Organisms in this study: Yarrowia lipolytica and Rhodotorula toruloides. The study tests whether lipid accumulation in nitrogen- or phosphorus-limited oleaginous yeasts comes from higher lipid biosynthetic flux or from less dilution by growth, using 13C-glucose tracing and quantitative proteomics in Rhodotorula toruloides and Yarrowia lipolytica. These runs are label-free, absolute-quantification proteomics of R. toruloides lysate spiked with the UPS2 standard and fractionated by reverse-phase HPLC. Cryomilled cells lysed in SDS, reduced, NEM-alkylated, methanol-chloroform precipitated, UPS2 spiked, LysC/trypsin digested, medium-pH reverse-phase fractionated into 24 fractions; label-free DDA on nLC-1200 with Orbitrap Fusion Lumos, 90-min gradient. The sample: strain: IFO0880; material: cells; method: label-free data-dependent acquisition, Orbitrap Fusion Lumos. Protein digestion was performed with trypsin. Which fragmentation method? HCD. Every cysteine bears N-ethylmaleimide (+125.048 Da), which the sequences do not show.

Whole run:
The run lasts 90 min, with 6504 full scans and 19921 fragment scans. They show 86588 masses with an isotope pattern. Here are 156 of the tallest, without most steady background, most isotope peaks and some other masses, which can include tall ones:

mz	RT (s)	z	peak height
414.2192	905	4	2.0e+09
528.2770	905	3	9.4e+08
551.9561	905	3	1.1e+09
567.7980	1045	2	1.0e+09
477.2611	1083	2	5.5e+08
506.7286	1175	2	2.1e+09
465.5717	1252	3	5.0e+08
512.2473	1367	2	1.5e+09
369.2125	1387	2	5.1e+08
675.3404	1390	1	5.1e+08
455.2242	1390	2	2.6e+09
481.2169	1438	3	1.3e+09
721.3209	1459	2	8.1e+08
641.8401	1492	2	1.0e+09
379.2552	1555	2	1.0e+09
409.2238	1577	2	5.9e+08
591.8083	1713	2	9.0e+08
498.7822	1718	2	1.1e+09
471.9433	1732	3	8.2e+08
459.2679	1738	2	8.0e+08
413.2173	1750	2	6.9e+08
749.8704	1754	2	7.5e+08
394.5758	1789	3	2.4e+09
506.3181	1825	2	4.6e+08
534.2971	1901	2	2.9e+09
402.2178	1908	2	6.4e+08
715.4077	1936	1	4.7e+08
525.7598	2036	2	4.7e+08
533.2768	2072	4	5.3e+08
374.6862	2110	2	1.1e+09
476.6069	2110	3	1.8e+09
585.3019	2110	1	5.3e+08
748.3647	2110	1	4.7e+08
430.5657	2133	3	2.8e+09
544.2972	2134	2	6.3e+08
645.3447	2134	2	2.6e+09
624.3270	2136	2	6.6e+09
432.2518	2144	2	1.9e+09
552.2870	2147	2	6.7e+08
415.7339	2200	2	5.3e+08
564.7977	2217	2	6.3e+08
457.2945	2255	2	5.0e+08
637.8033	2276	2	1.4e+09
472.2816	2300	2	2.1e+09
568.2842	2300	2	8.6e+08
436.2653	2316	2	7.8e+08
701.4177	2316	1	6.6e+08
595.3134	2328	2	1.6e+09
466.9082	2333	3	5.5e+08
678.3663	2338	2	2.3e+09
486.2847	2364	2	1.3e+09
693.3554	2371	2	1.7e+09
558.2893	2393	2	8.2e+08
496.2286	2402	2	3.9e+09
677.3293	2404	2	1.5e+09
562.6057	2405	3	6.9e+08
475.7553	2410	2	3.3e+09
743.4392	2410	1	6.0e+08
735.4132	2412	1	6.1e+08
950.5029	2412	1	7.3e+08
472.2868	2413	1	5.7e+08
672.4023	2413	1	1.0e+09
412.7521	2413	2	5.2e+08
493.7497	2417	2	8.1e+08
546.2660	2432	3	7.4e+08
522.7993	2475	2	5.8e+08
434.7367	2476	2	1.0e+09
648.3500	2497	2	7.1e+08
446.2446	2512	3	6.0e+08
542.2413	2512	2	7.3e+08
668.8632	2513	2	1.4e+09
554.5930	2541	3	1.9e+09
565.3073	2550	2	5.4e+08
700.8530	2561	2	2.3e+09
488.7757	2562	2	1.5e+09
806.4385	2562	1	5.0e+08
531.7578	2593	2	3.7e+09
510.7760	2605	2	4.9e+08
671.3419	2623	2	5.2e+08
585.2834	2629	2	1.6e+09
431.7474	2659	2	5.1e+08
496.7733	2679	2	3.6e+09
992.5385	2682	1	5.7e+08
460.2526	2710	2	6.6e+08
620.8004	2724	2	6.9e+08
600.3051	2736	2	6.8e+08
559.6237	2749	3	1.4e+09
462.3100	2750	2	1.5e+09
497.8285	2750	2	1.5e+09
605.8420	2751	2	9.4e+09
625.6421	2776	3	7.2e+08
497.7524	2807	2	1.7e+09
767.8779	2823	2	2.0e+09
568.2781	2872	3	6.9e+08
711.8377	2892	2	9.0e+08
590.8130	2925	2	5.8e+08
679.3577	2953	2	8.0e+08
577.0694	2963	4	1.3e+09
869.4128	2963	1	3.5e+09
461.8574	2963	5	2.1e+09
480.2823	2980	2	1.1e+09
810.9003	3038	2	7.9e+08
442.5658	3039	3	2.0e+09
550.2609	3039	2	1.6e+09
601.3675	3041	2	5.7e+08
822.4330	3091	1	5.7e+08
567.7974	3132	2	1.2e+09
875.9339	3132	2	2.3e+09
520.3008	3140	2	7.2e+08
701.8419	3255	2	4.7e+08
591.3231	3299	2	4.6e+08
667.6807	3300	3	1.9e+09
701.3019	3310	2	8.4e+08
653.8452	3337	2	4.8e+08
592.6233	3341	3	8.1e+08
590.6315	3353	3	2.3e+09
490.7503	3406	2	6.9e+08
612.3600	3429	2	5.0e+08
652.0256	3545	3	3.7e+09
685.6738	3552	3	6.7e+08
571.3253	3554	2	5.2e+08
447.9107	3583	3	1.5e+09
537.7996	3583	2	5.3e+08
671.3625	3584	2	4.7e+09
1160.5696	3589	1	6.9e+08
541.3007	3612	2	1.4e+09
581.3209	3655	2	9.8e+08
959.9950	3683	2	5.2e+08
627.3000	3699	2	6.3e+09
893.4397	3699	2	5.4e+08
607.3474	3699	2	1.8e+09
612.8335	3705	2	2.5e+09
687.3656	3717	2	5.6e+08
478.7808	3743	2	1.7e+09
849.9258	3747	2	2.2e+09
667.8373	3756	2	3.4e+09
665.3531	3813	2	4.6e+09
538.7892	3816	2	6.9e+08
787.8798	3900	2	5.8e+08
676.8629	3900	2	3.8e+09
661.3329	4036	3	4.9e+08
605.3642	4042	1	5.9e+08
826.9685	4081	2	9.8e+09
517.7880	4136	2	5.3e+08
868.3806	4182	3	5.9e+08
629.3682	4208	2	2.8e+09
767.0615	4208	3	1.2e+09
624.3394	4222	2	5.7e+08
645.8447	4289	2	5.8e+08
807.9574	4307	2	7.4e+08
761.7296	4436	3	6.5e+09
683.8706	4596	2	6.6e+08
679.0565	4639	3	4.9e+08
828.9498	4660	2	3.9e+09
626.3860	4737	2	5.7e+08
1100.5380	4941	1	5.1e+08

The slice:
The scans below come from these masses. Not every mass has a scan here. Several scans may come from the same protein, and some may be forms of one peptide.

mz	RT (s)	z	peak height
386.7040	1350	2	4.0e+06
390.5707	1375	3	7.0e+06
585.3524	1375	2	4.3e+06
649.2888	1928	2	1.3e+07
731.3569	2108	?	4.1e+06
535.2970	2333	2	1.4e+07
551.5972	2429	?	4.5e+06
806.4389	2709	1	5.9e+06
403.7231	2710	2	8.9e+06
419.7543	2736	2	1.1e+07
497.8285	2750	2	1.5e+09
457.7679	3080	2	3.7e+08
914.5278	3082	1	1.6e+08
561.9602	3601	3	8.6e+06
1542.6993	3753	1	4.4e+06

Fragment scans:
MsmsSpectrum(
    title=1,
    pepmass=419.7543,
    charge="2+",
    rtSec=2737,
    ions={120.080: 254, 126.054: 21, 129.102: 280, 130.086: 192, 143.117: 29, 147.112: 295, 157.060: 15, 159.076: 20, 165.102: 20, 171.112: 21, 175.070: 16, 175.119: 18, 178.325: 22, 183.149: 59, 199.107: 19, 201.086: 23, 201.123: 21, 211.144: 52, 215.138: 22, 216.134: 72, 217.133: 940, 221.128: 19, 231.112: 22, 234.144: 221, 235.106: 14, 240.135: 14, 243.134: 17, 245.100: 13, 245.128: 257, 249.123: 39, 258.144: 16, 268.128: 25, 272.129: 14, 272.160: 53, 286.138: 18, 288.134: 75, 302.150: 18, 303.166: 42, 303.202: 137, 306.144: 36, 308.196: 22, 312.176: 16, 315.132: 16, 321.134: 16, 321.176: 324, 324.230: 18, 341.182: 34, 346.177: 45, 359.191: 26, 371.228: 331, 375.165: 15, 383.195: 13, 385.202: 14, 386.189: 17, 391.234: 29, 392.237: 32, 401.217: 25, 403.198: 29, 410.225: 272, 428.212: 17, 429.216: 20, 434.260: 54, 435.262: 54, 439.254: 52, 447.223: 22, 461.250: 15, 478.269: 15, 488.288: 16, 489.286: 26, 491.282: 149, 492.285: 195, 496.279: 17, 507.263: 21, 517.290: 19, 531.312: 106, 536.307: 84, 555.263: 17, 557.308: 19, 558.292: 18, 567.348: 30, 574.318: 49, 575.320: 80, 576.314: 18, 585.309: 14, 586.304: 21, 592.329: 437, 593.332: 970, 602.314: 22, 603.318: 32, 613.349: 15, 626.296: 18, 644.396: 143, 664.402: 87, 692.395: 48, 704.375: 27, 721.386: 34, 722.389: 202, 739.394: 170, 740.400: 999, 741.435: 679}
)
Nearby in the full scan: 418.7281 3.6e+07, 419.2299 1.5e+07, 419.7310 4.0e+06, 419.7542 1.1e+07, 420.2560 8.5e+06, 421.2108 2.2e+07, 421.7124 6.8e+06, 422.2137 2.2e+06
Marked peaks:
- 147.112: y1 +K
- 303.202: y3 +GV
- 531.312: y5 +LD
- 644.396: y6 +L
- 371.228: y7++ +P
- 308.196: b3 +PPL
- 536.307: b5 +LD
- 593.332: b6 +G
- 692.395: b7 +V
- 129.102: y1-H2O
- 130.086: y1-NH3
- 575.320: b6-H2O
- 664.402: a7
- 286.138: internal LDG
- 324.230: internal PLL
- 439.254: internal PLLD
- 496.279: internal PLLDG
Best match: PPLLDGVK
Posterior probability: 98%
From: Elongation factor 3 (RHTO0S_07e00760g, A0A061AZA9)

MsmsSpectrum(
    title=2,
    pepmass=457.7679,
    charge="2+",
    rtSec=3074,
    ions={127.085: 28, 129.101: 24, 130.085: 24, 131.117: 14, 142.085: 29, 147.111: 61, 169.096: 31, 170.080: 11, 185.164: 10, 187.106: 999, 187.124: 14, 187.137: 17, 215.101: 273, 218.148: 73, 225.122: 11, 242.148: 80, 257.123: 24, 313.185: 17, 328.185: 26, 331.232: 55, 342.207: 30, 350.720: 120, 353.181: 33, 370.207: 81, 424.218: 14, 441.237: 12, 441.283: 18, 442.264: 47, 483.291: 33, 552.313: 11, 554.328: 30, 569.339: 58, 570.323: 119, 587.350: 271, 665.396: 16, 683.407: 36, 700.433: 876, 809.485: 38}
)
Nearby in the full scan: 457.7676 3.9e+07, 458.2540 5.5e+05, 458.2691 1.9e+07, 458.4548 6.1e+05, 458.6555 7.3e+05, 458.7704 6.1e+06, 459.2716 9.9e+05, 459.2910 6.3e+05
Marked peaks:
- 147.111: y1 +K
- 218.148: y2 +A
- 331.232: y3 +L
- 587.350: y5 +QQ
- 700.433: y6 +L
- 350.720: y6++
- 215.101: b2 +DV
- 328.185: b3 +L
- 129.101: y1-H2O
- 130.085: y1-NH3
- 441.283: y4-H2O
- 442.264: y4-NH3
- 570.323: y5-NH3
- 683.407: y6-NH3
- 342.207: y6-NH3++
- 187.106: a2
- 242.148: internal LQ
- 257.123: internal QQ
- 313.185: internal QLA
- 370.207: internal LQQ
- 483.291: internal LQQL
Best match: DVLQQLAK
Posterior probability: 99%
From: Elongation factor 3 (RHTO0S_07e00760g, A0A061AZA9)

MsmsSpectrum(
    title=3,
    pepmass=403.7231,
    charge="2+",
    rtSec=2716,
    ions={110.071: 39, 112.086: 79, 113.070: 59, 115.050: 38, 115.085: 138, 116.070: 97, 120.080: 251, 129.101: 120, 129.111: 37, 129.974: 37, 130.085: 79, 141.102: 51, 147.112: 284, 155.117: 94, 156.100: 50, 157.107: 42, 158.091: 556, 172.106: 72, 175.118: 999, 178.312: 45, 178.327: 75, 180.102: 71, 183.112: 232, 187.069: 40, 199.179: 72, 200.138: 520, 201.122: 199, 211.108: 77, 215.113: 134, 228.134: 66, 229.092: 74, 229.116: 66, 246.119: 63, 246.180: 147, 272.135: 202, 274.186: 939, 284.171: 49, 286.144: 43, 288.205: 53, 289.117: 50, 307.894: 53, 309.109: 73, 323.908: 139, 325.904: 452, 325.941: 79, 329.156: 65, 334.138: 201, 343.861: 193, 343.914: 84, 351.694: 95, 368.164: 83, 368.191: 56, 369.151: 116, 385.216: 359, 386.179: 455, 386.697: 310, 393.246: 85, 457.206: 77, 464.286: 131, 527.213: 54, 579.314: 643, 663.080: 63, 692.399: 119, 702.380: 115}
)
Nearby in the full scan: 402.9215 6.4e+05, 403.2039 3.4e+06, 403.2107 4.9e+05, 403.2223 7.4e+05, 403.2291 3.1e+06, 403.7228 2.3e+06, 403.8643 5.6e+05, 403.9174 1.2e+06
Marked peaks:
- 147.112: y1 +K
- 246.180: y2 +V
- 393.246: y3 +F
- 464.286: y4 +A
- 579.314: y5 +D
- 692.399: y6 +L
- 228.134: b2 +NL
- 129.101: y1-H2O
- 130.085: y1-NH3
- 211.108: b2-NH3
- 200.138: a2
- 334.138: internal DAF
- 120.080: Imm-F
Best match: NLDAFVK
Posterior probability: 99%
From: Elongation factor 3 (RHTO0S_07e00760g, A0A061AZA9)

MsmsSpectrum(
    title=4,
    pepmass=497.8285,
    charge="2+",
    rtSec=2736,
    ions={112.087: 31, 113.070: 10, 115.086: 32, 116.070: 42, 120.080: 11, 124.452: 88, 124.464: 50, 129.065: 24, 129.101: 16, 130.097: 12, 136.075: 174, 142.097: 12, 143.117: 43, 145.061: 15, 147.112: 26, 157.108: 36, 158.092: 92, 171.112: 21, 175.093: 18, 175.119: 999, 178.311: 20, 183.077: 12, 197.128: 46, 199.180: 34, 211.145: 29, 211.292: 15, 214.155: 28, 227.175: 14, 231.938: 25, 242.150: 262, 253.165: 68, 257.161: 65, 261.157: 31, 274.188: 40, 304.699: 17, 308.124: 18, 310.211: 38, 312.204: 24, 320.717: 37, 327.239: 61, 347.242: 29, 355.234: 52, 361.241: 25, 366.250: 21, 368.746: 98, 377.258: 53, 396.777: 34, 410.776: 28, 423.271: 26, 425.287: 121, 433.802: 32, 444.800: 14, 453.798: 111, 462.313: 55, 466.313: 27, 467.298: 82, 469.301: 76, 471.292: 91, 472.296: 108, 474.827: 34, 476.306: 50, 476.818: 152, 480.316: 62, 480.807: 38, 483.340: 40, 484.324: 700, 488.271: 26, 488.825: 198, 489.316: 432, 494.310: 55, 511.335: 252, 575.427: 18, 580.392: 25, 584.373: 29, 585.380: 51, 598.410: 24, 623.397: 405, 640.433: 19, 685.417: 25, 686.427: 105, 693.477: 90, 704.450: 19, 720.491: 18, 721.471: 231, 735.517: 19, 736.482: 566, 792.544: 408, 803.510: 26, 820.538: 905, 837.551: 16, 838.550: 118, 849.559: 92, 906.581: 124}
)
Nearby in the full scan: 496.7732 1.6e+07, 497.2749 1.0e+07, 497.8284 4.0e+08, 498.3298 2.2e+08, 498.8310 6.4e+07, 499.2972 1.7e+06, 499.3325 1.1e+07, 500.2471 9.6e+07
Marked peaks:
- 175.119: y1 +R
- 274.188: y2 +V
- 484.324: y4 +PL
- 640.433: y5 +R
- 320.717: y5++
- 377.258: y6++ +L
- 433.802: y7++ +L
- 462.313: y8++ +G
- 129.065: b2 +AG
- 242.150: b3 +L
- 355.234: b4 +L
- 511.335: b5 +R
- 304.699: b6++ +P
- 721.471: b7 +L
- 361.241: b7++
- 820.538: b8 +V
- 410.776: b8++
- 157.108: y1-H2O
- 158.092: y1-NH3
- 257.161: y2-NH3
- 466.313: y4-H2O
- 467.298: y4-NH3
- 623.397: y5-NH3
- 312.204: y5-NH3++
- 736.482: y6-NH3
- 368.746: y6-NH3++
- 849.559: y7-NH3
- 425.287: y7-NH3++
- 906.581: y8-NH3
- 453.798: y8-NH3++
- 494.310: b5-NH3
- 704.450: b7-NH3
- 803.510: b8-NH3
- 214.155: a3
- 327.239: a4
- 483.340: a5
- 693.477: a7
- 792.544: a8
- 488.825: prec-H2O++
- 489.316: prec-NH3++
- 143.117: internal GL-CO
- 171.112: internal GL
- 199.180: internal LL-CO
- 211.145: internal PL
- 227.175: internal LL
- 310.211: internal PLV
- 112.087: Imm-R-NH3
Best match: AGLLRPLVR
Posterior probability: 98%
From: Elongation factor 3 (RHTO0S_07e00760g, A0A061AZA9)

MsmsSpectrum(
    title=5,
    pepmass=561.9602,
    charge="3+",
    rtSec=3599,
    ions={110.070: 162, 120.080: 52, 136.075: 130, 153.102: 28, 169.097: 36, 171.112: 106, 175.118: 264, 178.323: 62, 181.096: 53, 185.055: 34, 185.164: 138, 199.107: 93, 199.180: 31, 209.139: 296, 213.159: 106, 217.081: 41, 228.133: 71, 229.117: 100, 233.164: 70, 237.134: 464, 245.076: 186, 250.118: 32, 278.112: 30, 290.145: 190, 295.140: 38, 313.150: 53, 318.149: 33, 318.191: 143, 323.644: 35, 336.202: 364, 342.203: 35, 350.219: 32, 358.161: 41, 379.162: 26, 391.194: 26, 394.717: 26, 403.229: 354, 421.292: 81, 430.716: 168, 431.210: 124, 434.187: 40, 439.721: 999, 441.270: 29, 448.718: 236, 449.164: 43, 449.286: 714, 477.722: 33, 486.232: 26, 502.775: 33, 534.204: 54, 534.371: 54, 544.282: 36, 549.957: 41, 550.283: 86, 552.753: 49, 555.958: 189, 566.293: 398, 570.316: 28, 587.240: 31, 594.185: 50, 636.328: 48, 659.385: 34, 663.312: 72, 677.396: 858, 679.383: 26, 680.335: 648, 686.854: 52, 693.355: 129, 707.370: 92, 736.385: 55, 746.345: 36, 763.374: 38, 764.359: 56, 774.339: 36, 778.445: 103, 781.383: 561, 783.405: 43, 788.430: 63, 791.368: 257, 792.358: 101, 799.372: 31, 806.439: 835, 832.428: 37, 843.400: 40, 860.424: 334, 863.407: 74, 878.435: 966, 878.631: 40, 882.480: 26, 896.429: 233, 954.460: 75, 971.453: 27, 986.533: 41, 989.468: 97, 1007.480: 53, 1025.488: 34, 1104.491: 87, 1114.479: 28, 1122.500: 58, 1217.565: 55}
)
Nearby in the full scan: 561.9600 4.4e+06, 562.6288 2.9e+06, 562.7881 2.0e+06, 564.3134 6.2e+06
Marked peaks:
- 175.118: y1 +R
- 290.145: y2 +D
- 403.229: y3 +L
- 566.293: y4 +Y
- 680.335: y5 +N
- 781.383: y6 +T
- 391.194: y6++
- 878.435: y7 +P
- 439.721: y7++
- 1007.480: y8 +E
- 1122.500: y9 +D
- 237.134: b2 +HV
- 336.202: b3 +V
- 449.286: b4 +I
- 677.396: b6 +LD
- 806.439: b7 +E
- 502.775: b9++ +PT
- 663.312: y5-NH3
- 763.374: y6-H2O
- 764.359: y6-NH3
- 860.424: y7-H2O
- 430.716: y7-H2O++
- 431.210: y7-NH3++
- 989.468: y8-H2O
- 1104.491: y9-H2O
- 552.753: y9-H2O++
- 318.191: b3-H2O
- 659.385: b6-H2O
- 788.430: b7-H2O
- 394.717: b7-H2O++
- 986.533: b9-H2O
- 209.139: a2
- 421.292: a4
- 778.445: a7
- 555.958: prec-H2O+++
- 171.112: internal PT-CO
- 181.096: internal PT-H2O
- 185.164: internal VI-CO
- 199.107: internal PT
- 213.159: internal VI
- 217.081: internal DE-CO
- 229.117: internal LD
- 245.076: internal DE
- 250.118: internal NY-CO
- 278.112: internal NY
- 295.140: internal PTN-H2O
- 313.150: internal PTN
- 342.203: internal ILD
- 358.161: internal LDE
- 379.162: internal TNY
- 441.270: internal VILD
- 110.070: Imm-H
- 136.075: Imm-Y
Best match: HVVILDEPTNYLDR
Posterior probability: 99%
From: Elongation factor 3 (RHTO0S_07e00760g, A0A061AZA9)

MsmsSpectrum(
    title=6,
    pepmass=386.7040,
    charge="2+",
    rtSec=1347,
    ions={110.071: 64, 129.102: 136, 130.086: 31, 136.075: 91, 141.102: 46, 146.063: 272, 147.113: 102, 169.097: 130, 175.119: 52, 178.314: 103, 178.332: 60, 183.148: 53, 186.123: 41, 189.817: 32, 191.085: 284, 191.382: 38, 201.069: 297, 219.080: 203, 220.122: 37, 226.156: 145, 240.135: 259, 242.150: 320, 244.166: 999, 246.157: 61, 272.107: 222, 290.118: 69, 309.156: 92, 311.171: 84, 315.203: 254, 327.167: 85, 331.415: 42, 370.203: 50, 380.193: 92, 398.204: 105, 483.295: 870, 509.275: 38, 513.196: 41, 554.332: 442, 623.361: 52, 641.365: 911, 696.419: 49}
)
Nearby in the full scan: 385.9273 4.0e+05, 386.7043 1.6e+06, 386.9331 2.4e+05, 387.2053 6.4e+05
Marked peaks:
- 147.113: y1 +K
- 244.166: y2 +P
- 315.203: y3 +A
- 483.295: y5 +PA
- 242.150: y5++
- 554.332: y6 +A
- 641.365: y7 +S
- 219.080: b2 +MS
- 290.118: b3 +A
- 129.102: y1-H2O
- 130.086: y1-NH3
- 226.156: y2-H2O
- 623.361: y7-H2O
- 201.069: b2-H2O
- 272.107: b3-H2O
- 191.085: a2
- 141.102: internal AP-CO
- 169.097: internal AP
- 240.135: internal APA
- 311.171: internal APAA
- 327.167: internal SAPA
Best match: MSAPAAPK
Posterior probability: 99%
From: Elongation factor 3 (RHTO0S_07e00760g, A0A061AZA9)

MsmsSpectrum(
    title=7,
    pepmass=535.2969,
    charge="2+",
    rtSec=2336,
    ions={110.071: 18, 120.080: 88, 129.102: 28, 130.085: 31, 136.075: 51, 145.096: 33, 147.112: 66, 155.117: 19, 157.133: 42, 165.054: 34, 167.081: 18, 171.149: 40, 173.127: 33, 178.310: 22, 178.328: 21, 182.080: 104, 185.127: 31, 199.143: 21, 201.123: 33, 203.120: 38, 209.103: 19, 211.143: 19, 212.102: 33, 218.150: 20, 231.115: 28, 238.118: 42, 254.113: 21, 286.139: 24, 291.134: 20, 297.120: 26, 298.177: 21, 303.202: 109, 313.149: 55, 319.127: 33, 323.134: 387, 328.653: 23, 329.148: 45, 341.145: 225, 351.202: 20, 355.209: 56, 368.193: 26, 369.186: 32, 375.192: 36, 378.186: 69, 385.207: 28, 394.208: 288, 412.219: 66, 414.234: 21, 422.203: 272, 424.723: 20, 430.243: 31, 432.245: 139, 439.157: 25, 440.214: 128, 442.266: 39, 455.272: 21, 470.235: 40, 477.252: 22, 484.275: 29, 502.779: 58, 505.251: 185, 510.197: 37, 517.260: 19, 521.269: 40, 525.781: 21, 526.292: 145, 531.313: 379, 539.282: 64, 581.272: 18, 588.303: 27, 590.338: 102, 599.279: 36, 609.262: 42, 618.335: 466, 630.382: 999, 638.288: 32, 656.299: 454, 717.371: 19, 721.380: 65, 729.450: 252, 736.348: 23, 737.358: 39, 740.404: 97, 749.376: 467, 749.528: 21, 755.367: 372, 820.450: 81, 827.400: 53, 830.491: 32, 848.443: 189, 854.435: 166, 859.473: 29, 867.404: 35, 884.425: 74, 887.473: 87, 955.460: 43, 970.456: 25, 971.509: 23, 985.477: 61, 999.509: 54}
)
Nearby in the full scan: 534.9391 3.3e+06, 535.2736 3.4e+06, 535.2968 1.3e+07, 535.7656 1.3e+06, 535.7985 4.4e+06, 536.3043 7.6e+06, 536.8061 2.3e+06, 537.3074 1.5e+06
Marked peaks:
- 147.112: y1 +K
- 303.202: y3 +GV
- 432.245: y4 +E
- 531.313: y5 +V
- 630.382: y6 +V
- 729.450: y7 +V
- 830.491: y8 +T
- 341.145: b4
- 440.214: b5 +V
- 539.282: b6 +V
- 129.102: y1-H2O
- 130.085: y1-NH3
- 414.234: y4-H2O
- 442.266: y9-H2O++
- 323.134: b4-H2O
- 422.203: b5-H2O
- 521.269: b6-H2O
- 749.376: b8-H2O
- 212.102: a3
- 313.149: a4
- 412.219: a5
- 526.292: prec-H2O++
- 171.149: internal VV-CO
- 173.127: internal TV-CO
- 199.143: internal VV
- 201.123: internal TV
- 286.139: internal VEG
- 385.207: internal VVEG
Best match: [-18.0106]-EGATVVVEGVK
Posterior probability: 70%
From: Elongation factor 3 (RHTO0S_07e00760g, A0A061AZA9), if the peptide is right

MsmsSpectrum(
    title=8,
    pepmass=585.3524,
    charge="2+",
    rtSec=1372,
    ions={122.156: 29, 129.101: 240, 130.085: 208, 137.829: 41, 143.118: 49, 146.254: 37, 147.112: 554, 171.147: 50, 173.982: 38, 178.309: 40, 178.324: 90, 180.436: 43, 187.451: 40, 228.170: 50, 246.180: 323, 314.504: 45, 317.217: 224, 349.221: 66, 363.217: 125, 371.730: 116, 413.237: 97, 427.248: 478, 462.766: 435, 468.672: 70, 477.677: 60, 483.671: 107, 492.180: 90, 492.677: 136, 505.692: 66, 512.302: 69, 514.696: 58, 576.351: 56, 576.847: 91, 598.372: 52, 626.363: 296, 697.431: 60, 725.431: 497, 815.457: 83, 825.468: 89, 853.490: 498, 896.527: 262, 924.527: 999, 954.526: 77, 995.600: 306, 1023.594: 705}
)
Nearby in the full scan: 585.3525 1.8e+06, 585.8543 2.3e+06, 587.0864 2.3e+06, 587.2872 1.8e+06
Marked peaks:
- 147.112: y1 +K
- 246.180: y2 +V
- 317.217: y3 +A
- 815.457: y8
- 626.363: b6
- 725.431: b7 +V
- 363.217: b7++
- 853.490: b8 +Q
- 427.248: b8++
- 924.527: b9 +A
- 462.766: b9++
- 1023.594: b10 +V
- 512.302: b10++
- 129.101: y1-H2O
- 130.085: y1-NH3
- 228.170: y2-H2O
- 954.526: y9-NH3
- 171.147: a2
- 697.431: a7
- 896.527: a9
- 995.600: a10
- 576.351: prec-H2O++
- 576.847: prec-NH3++
Best match: VVREAAVQAVK
Posterior probability: 99%
From: Elongation factor 3 (RHTO0S_07e00760g, A0A061AZA9)

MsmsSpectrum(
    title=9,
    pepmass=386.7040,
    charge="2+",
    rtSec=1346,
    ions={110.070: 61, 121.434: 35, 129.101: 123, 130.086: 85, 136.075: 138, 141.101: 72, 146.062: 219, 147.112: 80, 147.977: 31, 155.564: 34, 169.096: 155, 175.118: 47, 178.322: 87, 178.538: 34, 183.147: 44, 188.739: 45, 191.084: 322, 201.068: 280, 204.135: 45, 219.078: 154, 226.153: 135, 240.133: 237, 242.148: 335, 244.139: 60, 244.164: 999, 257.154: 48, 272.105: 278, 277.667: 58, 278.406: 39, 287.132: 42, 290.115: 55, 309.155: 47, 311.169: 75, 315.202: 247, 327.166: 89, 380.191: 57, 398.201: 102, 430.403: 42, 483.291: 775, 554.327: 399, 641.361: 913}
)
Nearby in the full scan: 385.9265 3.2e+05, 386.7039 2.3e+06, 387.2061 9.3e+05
Same precursor as scan 6 and at about the same time. Recurring here: scan 6's b3, y1, y2, y3, y5, y5++, y6 and y7.
Marked peaks:
- 147.112: y1 +K
- 244.164: y2 +P
- 315.202: y3 +A
- 483.291: y5 +PA
- 242.148: y5++
- 554.327: y6 +A
- 277.667: y6++
- 641.361: y7 +S
- 219.078: b2 +MS
- 290.115: b3 +A
- 129.101: y1-H2O
- 130.086: y1-NH3
- 226.153: y2-H2O
- 201.068: b2-H2O
- 272.105: b3-H2O
- 191.084: a2
- 141.101: internal AP-CO
- 169.096: internal AP
- 240.133: internal APA
- 311.169: internal APAA
- 327.166: internal SAPA
Best match: MSAPAAPK
Posterior probability: 99%
From: Elongation factor 3 (RHTO0S_07e00760g, A0A061AZA9)

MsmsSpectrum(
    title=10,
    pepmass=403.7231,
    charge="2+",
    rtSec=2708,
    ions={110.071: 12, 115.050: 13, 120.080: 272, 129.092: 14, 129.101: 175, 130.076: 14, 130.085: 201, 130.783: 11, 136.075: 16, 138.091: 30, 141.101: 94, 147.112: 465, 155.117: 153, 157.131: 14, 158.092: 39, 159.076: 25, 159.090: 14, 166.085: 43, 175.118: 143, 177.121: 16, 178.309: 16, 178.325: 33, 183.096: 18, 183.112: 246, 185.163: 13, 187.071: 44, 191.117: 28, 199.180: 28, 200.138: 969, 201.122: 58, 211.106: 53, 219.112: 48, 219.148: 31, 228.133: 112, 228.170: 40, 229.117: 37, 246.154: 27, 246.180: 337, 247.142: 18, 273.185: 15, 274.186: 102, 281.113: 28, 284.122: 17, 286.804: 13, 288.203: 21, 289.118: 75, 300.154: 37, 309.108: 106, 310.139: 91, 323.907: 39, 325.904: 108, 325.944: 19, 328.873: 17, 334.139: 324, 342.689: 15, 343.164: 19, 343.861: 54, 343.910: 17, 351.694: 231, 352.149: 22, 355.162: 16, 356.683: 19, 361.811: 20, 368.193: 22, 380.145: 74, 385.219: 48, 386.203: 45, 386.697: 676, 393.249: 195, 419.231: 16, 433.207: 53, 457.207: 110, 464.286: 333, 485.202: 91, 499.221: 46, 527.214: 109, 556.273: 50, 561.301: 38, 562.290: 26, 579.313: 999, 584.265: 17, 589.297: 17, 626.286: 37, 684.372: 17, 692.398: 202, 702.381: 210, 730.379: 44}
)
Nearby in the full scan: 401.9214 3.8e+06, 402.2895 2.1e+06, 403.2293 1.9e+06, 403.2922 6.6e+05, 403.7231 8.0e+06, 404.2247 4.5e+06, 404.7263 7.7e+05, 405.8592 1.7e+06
Same precursor as scan 3 and at about the same time. Recurring here: that scan's b2, y1, y2, y3, y4, y5 and y6.
Marked peaks:
- 147.112: y1 +K
- 246.180: y2 +V
- 393.249: y3 +F
- 464.286: y4 +A
- 579.313: y5 +D
- 692.398: y6 +L
- 228.133: b2 +NL
- 343.164: b3 +D
- 129.101: y1-H2O
- 130.085: y1-NH3
- 228.170: y2-H2O
- 561.301: y5-H2O
- 562.290: y5-NH3
- 211.106: b2-NH3
- 200.138: a2
- 159.076: internal DA-CO
- 187.071: internal DA
- 191.117: internal AF-CO
- 201.122: internal LD-CO
- 219.112: internal AF
- 219.148: internal FV-CO
- 229.117: internal LD
- 247.142: internal FV
- 300.154: internal LDA
- 334.139: internal DAF
- 433.207: internal DAFV
- 120.080: Imm-F
Best match: NLDAFVK
Posterior probability: 99%
From: Elongation factor 3 (RHTO0S_07e00760g, A0A061AZA9)

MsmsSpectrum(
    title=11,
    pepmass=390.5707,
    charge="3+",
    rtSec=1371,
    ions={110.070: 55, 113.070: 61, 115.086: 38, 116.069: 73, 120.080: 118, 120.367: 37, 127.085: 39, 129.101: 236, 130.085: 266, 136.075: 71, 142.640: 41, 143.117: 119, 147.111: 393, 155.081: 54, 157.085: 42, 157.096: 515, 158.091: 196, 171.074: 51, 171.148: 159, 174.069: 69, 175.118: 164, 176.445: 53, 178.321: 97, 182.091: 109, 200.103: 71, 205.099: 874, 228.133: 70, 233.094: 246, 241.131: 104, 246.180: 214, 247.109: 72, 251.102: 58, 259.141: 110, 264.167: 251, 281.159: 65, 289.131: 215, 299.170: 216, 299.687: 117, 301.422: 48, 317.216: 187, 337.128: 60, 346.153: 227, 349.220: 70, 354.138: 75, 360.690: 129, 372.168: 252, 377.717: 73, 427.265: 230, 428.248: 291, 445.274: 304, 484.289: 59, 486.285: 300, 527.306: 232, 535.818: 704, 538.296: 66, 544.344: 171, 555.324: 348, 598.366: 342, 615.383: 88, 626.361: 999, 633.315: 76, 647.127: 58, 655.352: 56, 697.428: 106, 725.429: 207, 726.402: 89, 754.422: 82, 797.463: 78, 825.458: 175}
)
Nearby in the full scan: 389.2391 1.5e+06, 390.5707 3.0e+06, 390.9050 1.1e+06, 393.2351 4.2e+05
Same neutral mass as scan 8, in a different charge state and at about the same time. Recurring here: scan 8's b6, b7, y1, y2 and y3.
Marked peaks:
- 147.111: y1 +K
- 246.180: y2 +V
- 317.216: y3 +A
- 445.274: y4 +Q
- 544.344: y5 +V
- 615.383: y6 +A
- 486.285: y9++ +REA
- 535.818: y10++ +V
- 484.289: b4
- 555.324: b5 +A
- 626.361: b6 +A
- 725.429: b7 +V
- 129.101: y1-H2O
- 130.085: y1-NH3
- 427.265: y4-H2O
- 428.248: y4-NH3
- 527.306: y10-NH3++
- 538.296: b5-NH3
- 171.148: a2
- 598.366: a6
- 200.103: internal QA
- 228.133: internal VQ
- 299.170: internal AVQ
Best match: VVREAAVQAVK
Posterior probability: 99%
From: Elongation factor 3 (RHTO0S_07e00760g, A0A061AZA9)

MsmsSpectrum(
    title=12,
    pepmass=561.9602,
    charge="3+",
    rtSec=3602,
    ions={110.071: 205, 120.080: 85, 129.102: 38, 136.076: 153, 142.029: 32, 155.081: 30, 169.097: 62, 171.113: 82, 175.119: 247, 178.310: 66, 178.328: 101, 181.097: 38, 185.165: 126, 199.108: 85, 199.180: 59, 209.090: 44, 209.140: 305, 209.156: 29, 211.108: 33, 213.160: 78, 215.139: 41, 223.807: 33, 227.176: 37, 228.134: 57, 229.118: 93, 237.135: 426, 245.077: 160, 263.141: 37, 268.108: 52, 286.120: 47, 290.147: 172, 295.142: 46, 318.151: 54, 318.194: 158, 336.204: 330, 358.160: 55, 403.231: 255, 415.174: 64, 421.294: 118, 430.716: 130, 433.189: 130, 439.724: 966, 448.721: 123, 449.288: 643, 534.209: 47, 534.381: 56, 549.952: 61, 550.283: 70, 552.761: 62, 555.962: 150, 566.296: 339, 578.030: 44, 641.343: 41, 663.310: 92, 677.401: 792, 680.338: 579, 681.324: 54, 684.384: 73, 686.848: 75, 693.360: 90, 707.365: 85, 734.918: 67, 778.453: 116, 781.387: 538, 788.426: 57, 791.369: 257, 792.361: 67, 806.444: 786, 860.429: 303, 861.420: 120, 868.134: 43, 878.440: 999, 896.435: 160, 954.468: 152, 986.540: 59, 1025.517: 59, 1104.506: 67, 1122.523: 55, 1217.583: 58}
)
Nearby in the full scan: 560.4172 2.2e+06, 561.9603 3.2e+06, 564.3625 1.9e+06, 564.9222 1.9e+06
Same precursor as scan 5 and at about the same time. Recurring here: scan 5's y1, y2, y3, y4, y5, y6, y7 and y7++.
Marked peaks:
- 175.119: y1 +R
- 290.147: y2 +D
- 403.231: y3 +L
- 566.296: y4 +Y
- 680.338: y5 +N
- 781.387: y6 +T
- 878.440: y7 +P
- 439.724: y7++
- 237.135: b2 +HV
- 336.204: b3 +V
- 449.288: b4 +I
- 677.401: b6 +LD
- 806.444: b7 +E
- 663.310: y5-NH3
- 860.429: y7-H2O
- 861.420: y7-NH3
- 430.716: y7-H2O++
- 1104.506: y9-H2O
- 1217.583: y10-H2O
- 318.194: b3-H2O
- 788.426: b7-H2O
- 986.540: b9-H2O
- 209.140: a2
- 421.294: a4
- 778.453: a7
- 555.962: prec-H2O+++
- 171.113: internal PT-CO
- 181.097: internal PT-H2O
- 185.165: internal VI-CO
- 199.108: internal PT
- 199.180: internal IL-CO
- 213.160: internal VI
- 227.176: internal IL
- 229.118: internal LD
- 245.077: internal DE
- 358.160: internal LDE
- 110.071: Imm-H
- 136.076: Imm-Y
Best match: HVVILDEPTNYLDR
Posterior probability: 99%
From: Elongation factor 3 (RHTO0S_07e00760g, A0A061AZA9)

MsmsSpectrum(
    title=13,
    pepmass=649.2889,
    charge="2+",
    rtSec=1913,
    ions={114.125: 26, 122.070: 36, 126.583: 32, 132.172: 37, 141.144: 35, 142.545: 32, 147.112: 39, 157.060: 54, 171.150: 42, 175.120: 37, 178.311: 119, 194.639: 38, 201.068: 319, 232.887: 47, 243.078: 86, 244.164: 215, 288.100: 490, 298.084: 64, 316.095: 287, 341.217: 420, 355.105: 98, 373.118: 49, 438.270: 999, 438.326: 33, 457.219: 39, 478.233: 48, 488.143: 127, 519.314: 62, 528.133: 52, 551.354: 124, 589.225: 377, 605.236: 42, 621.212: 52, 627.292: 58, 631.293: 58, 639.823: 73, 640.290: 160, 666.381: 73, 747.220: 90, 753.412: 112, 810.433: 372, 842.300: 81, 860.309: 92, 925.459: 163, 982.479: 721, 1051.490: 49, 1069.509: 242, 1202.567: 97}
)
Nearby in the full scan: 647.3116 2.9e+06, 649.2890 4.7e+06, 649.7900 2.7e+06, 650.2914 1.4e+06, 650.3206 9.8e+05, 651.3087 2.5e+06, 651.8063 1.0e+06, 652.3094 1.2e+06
Marked peaks:
- 147.112: y1 +K
- 244.164: y2 +P
- 341.217: y3 +P
- 438.270: y4 +P
- 551.354: y5 +L
- 666.381: y6 +D
- 753.412: y7 +S
- 810.433: y8 +G
- 925.459: y9 +D
- 982.479: y10 +G
- 1069.509: y11 +S
- 316.095: b2 +CS
- 373.118: b3 +G
- 488.143: b4 +D
- 747.220: b7 +GSD
- 860.309: b8 +L
- 298.084: b2-H2O
- 355.105: b3-H2O
- 842.300: b8-H2O
- 201.068: a1
- 288.100: a2
- 640.290: prec-H2O++
Best match: CSGDGSDLPPPK
Posterior probability: 99%
From: Elongation factor 3 (RHTO0S_07e00760g, A0A061AZA9)

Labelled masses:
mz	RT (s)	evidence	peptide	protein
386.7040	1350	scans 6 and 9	MSAPAAPK	Elongation factor 3 (A0A061AZA9)
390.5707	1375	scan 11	VVREAAVQAVK	Elongation factor 3 (A0A061AZA9)
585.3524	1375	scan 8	VVREAAVQAVK	Elongation factor 3 (A0A061AZA9)
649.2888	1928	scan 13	CSGDGSDLPPPK	Elongation factor 3 (A0A061AZA9)
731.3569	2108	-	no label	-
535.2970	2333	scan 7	[-18.0106]-EGATVVVEGVK (uncertain)	Elongation factor 3 (A0A061AZA9), if the peptide is right
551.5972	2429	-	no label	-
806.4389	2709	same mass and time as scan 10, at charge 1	NLDAFVK	Elongation factor 3 (A0A061AZA9)
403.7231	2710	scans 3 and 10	NLDAFVK	Elongation factor 3 (A0A061AZA9)
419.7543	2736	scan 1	PPLLDGVK	Elongation factor 3 (A0A061AZA9)
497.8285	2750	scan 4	AGLLRPLVR	Elongation factor 3 (A0A061AZA9)
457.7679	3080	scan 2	DVLQQLAK	Elongation factor 3 (A0A061AZA9)
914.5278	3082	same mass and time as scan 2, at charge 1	DVLQQLAK	Elongation factor 3 (A0A061AZA9)
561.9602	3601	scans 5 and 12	HVVILDEPTNYLDR	Elongation factor 3 (A0A061AZA9)
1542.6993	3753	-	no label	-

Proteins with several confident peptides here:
- Scans 1, 2, 3, 4, 5, 6, 8, 9, 10, 11, 12 and 13: 8 peptides of Elongation factor 3 (RHTO0S_07e00760g, A0A061AZA9). These scans cover residues 6-13, 132-142, 351-362, 441-448, 662-668, 692-699, 894-902 and 946-959 of its 1073 residues. Scan 7 may belong here too.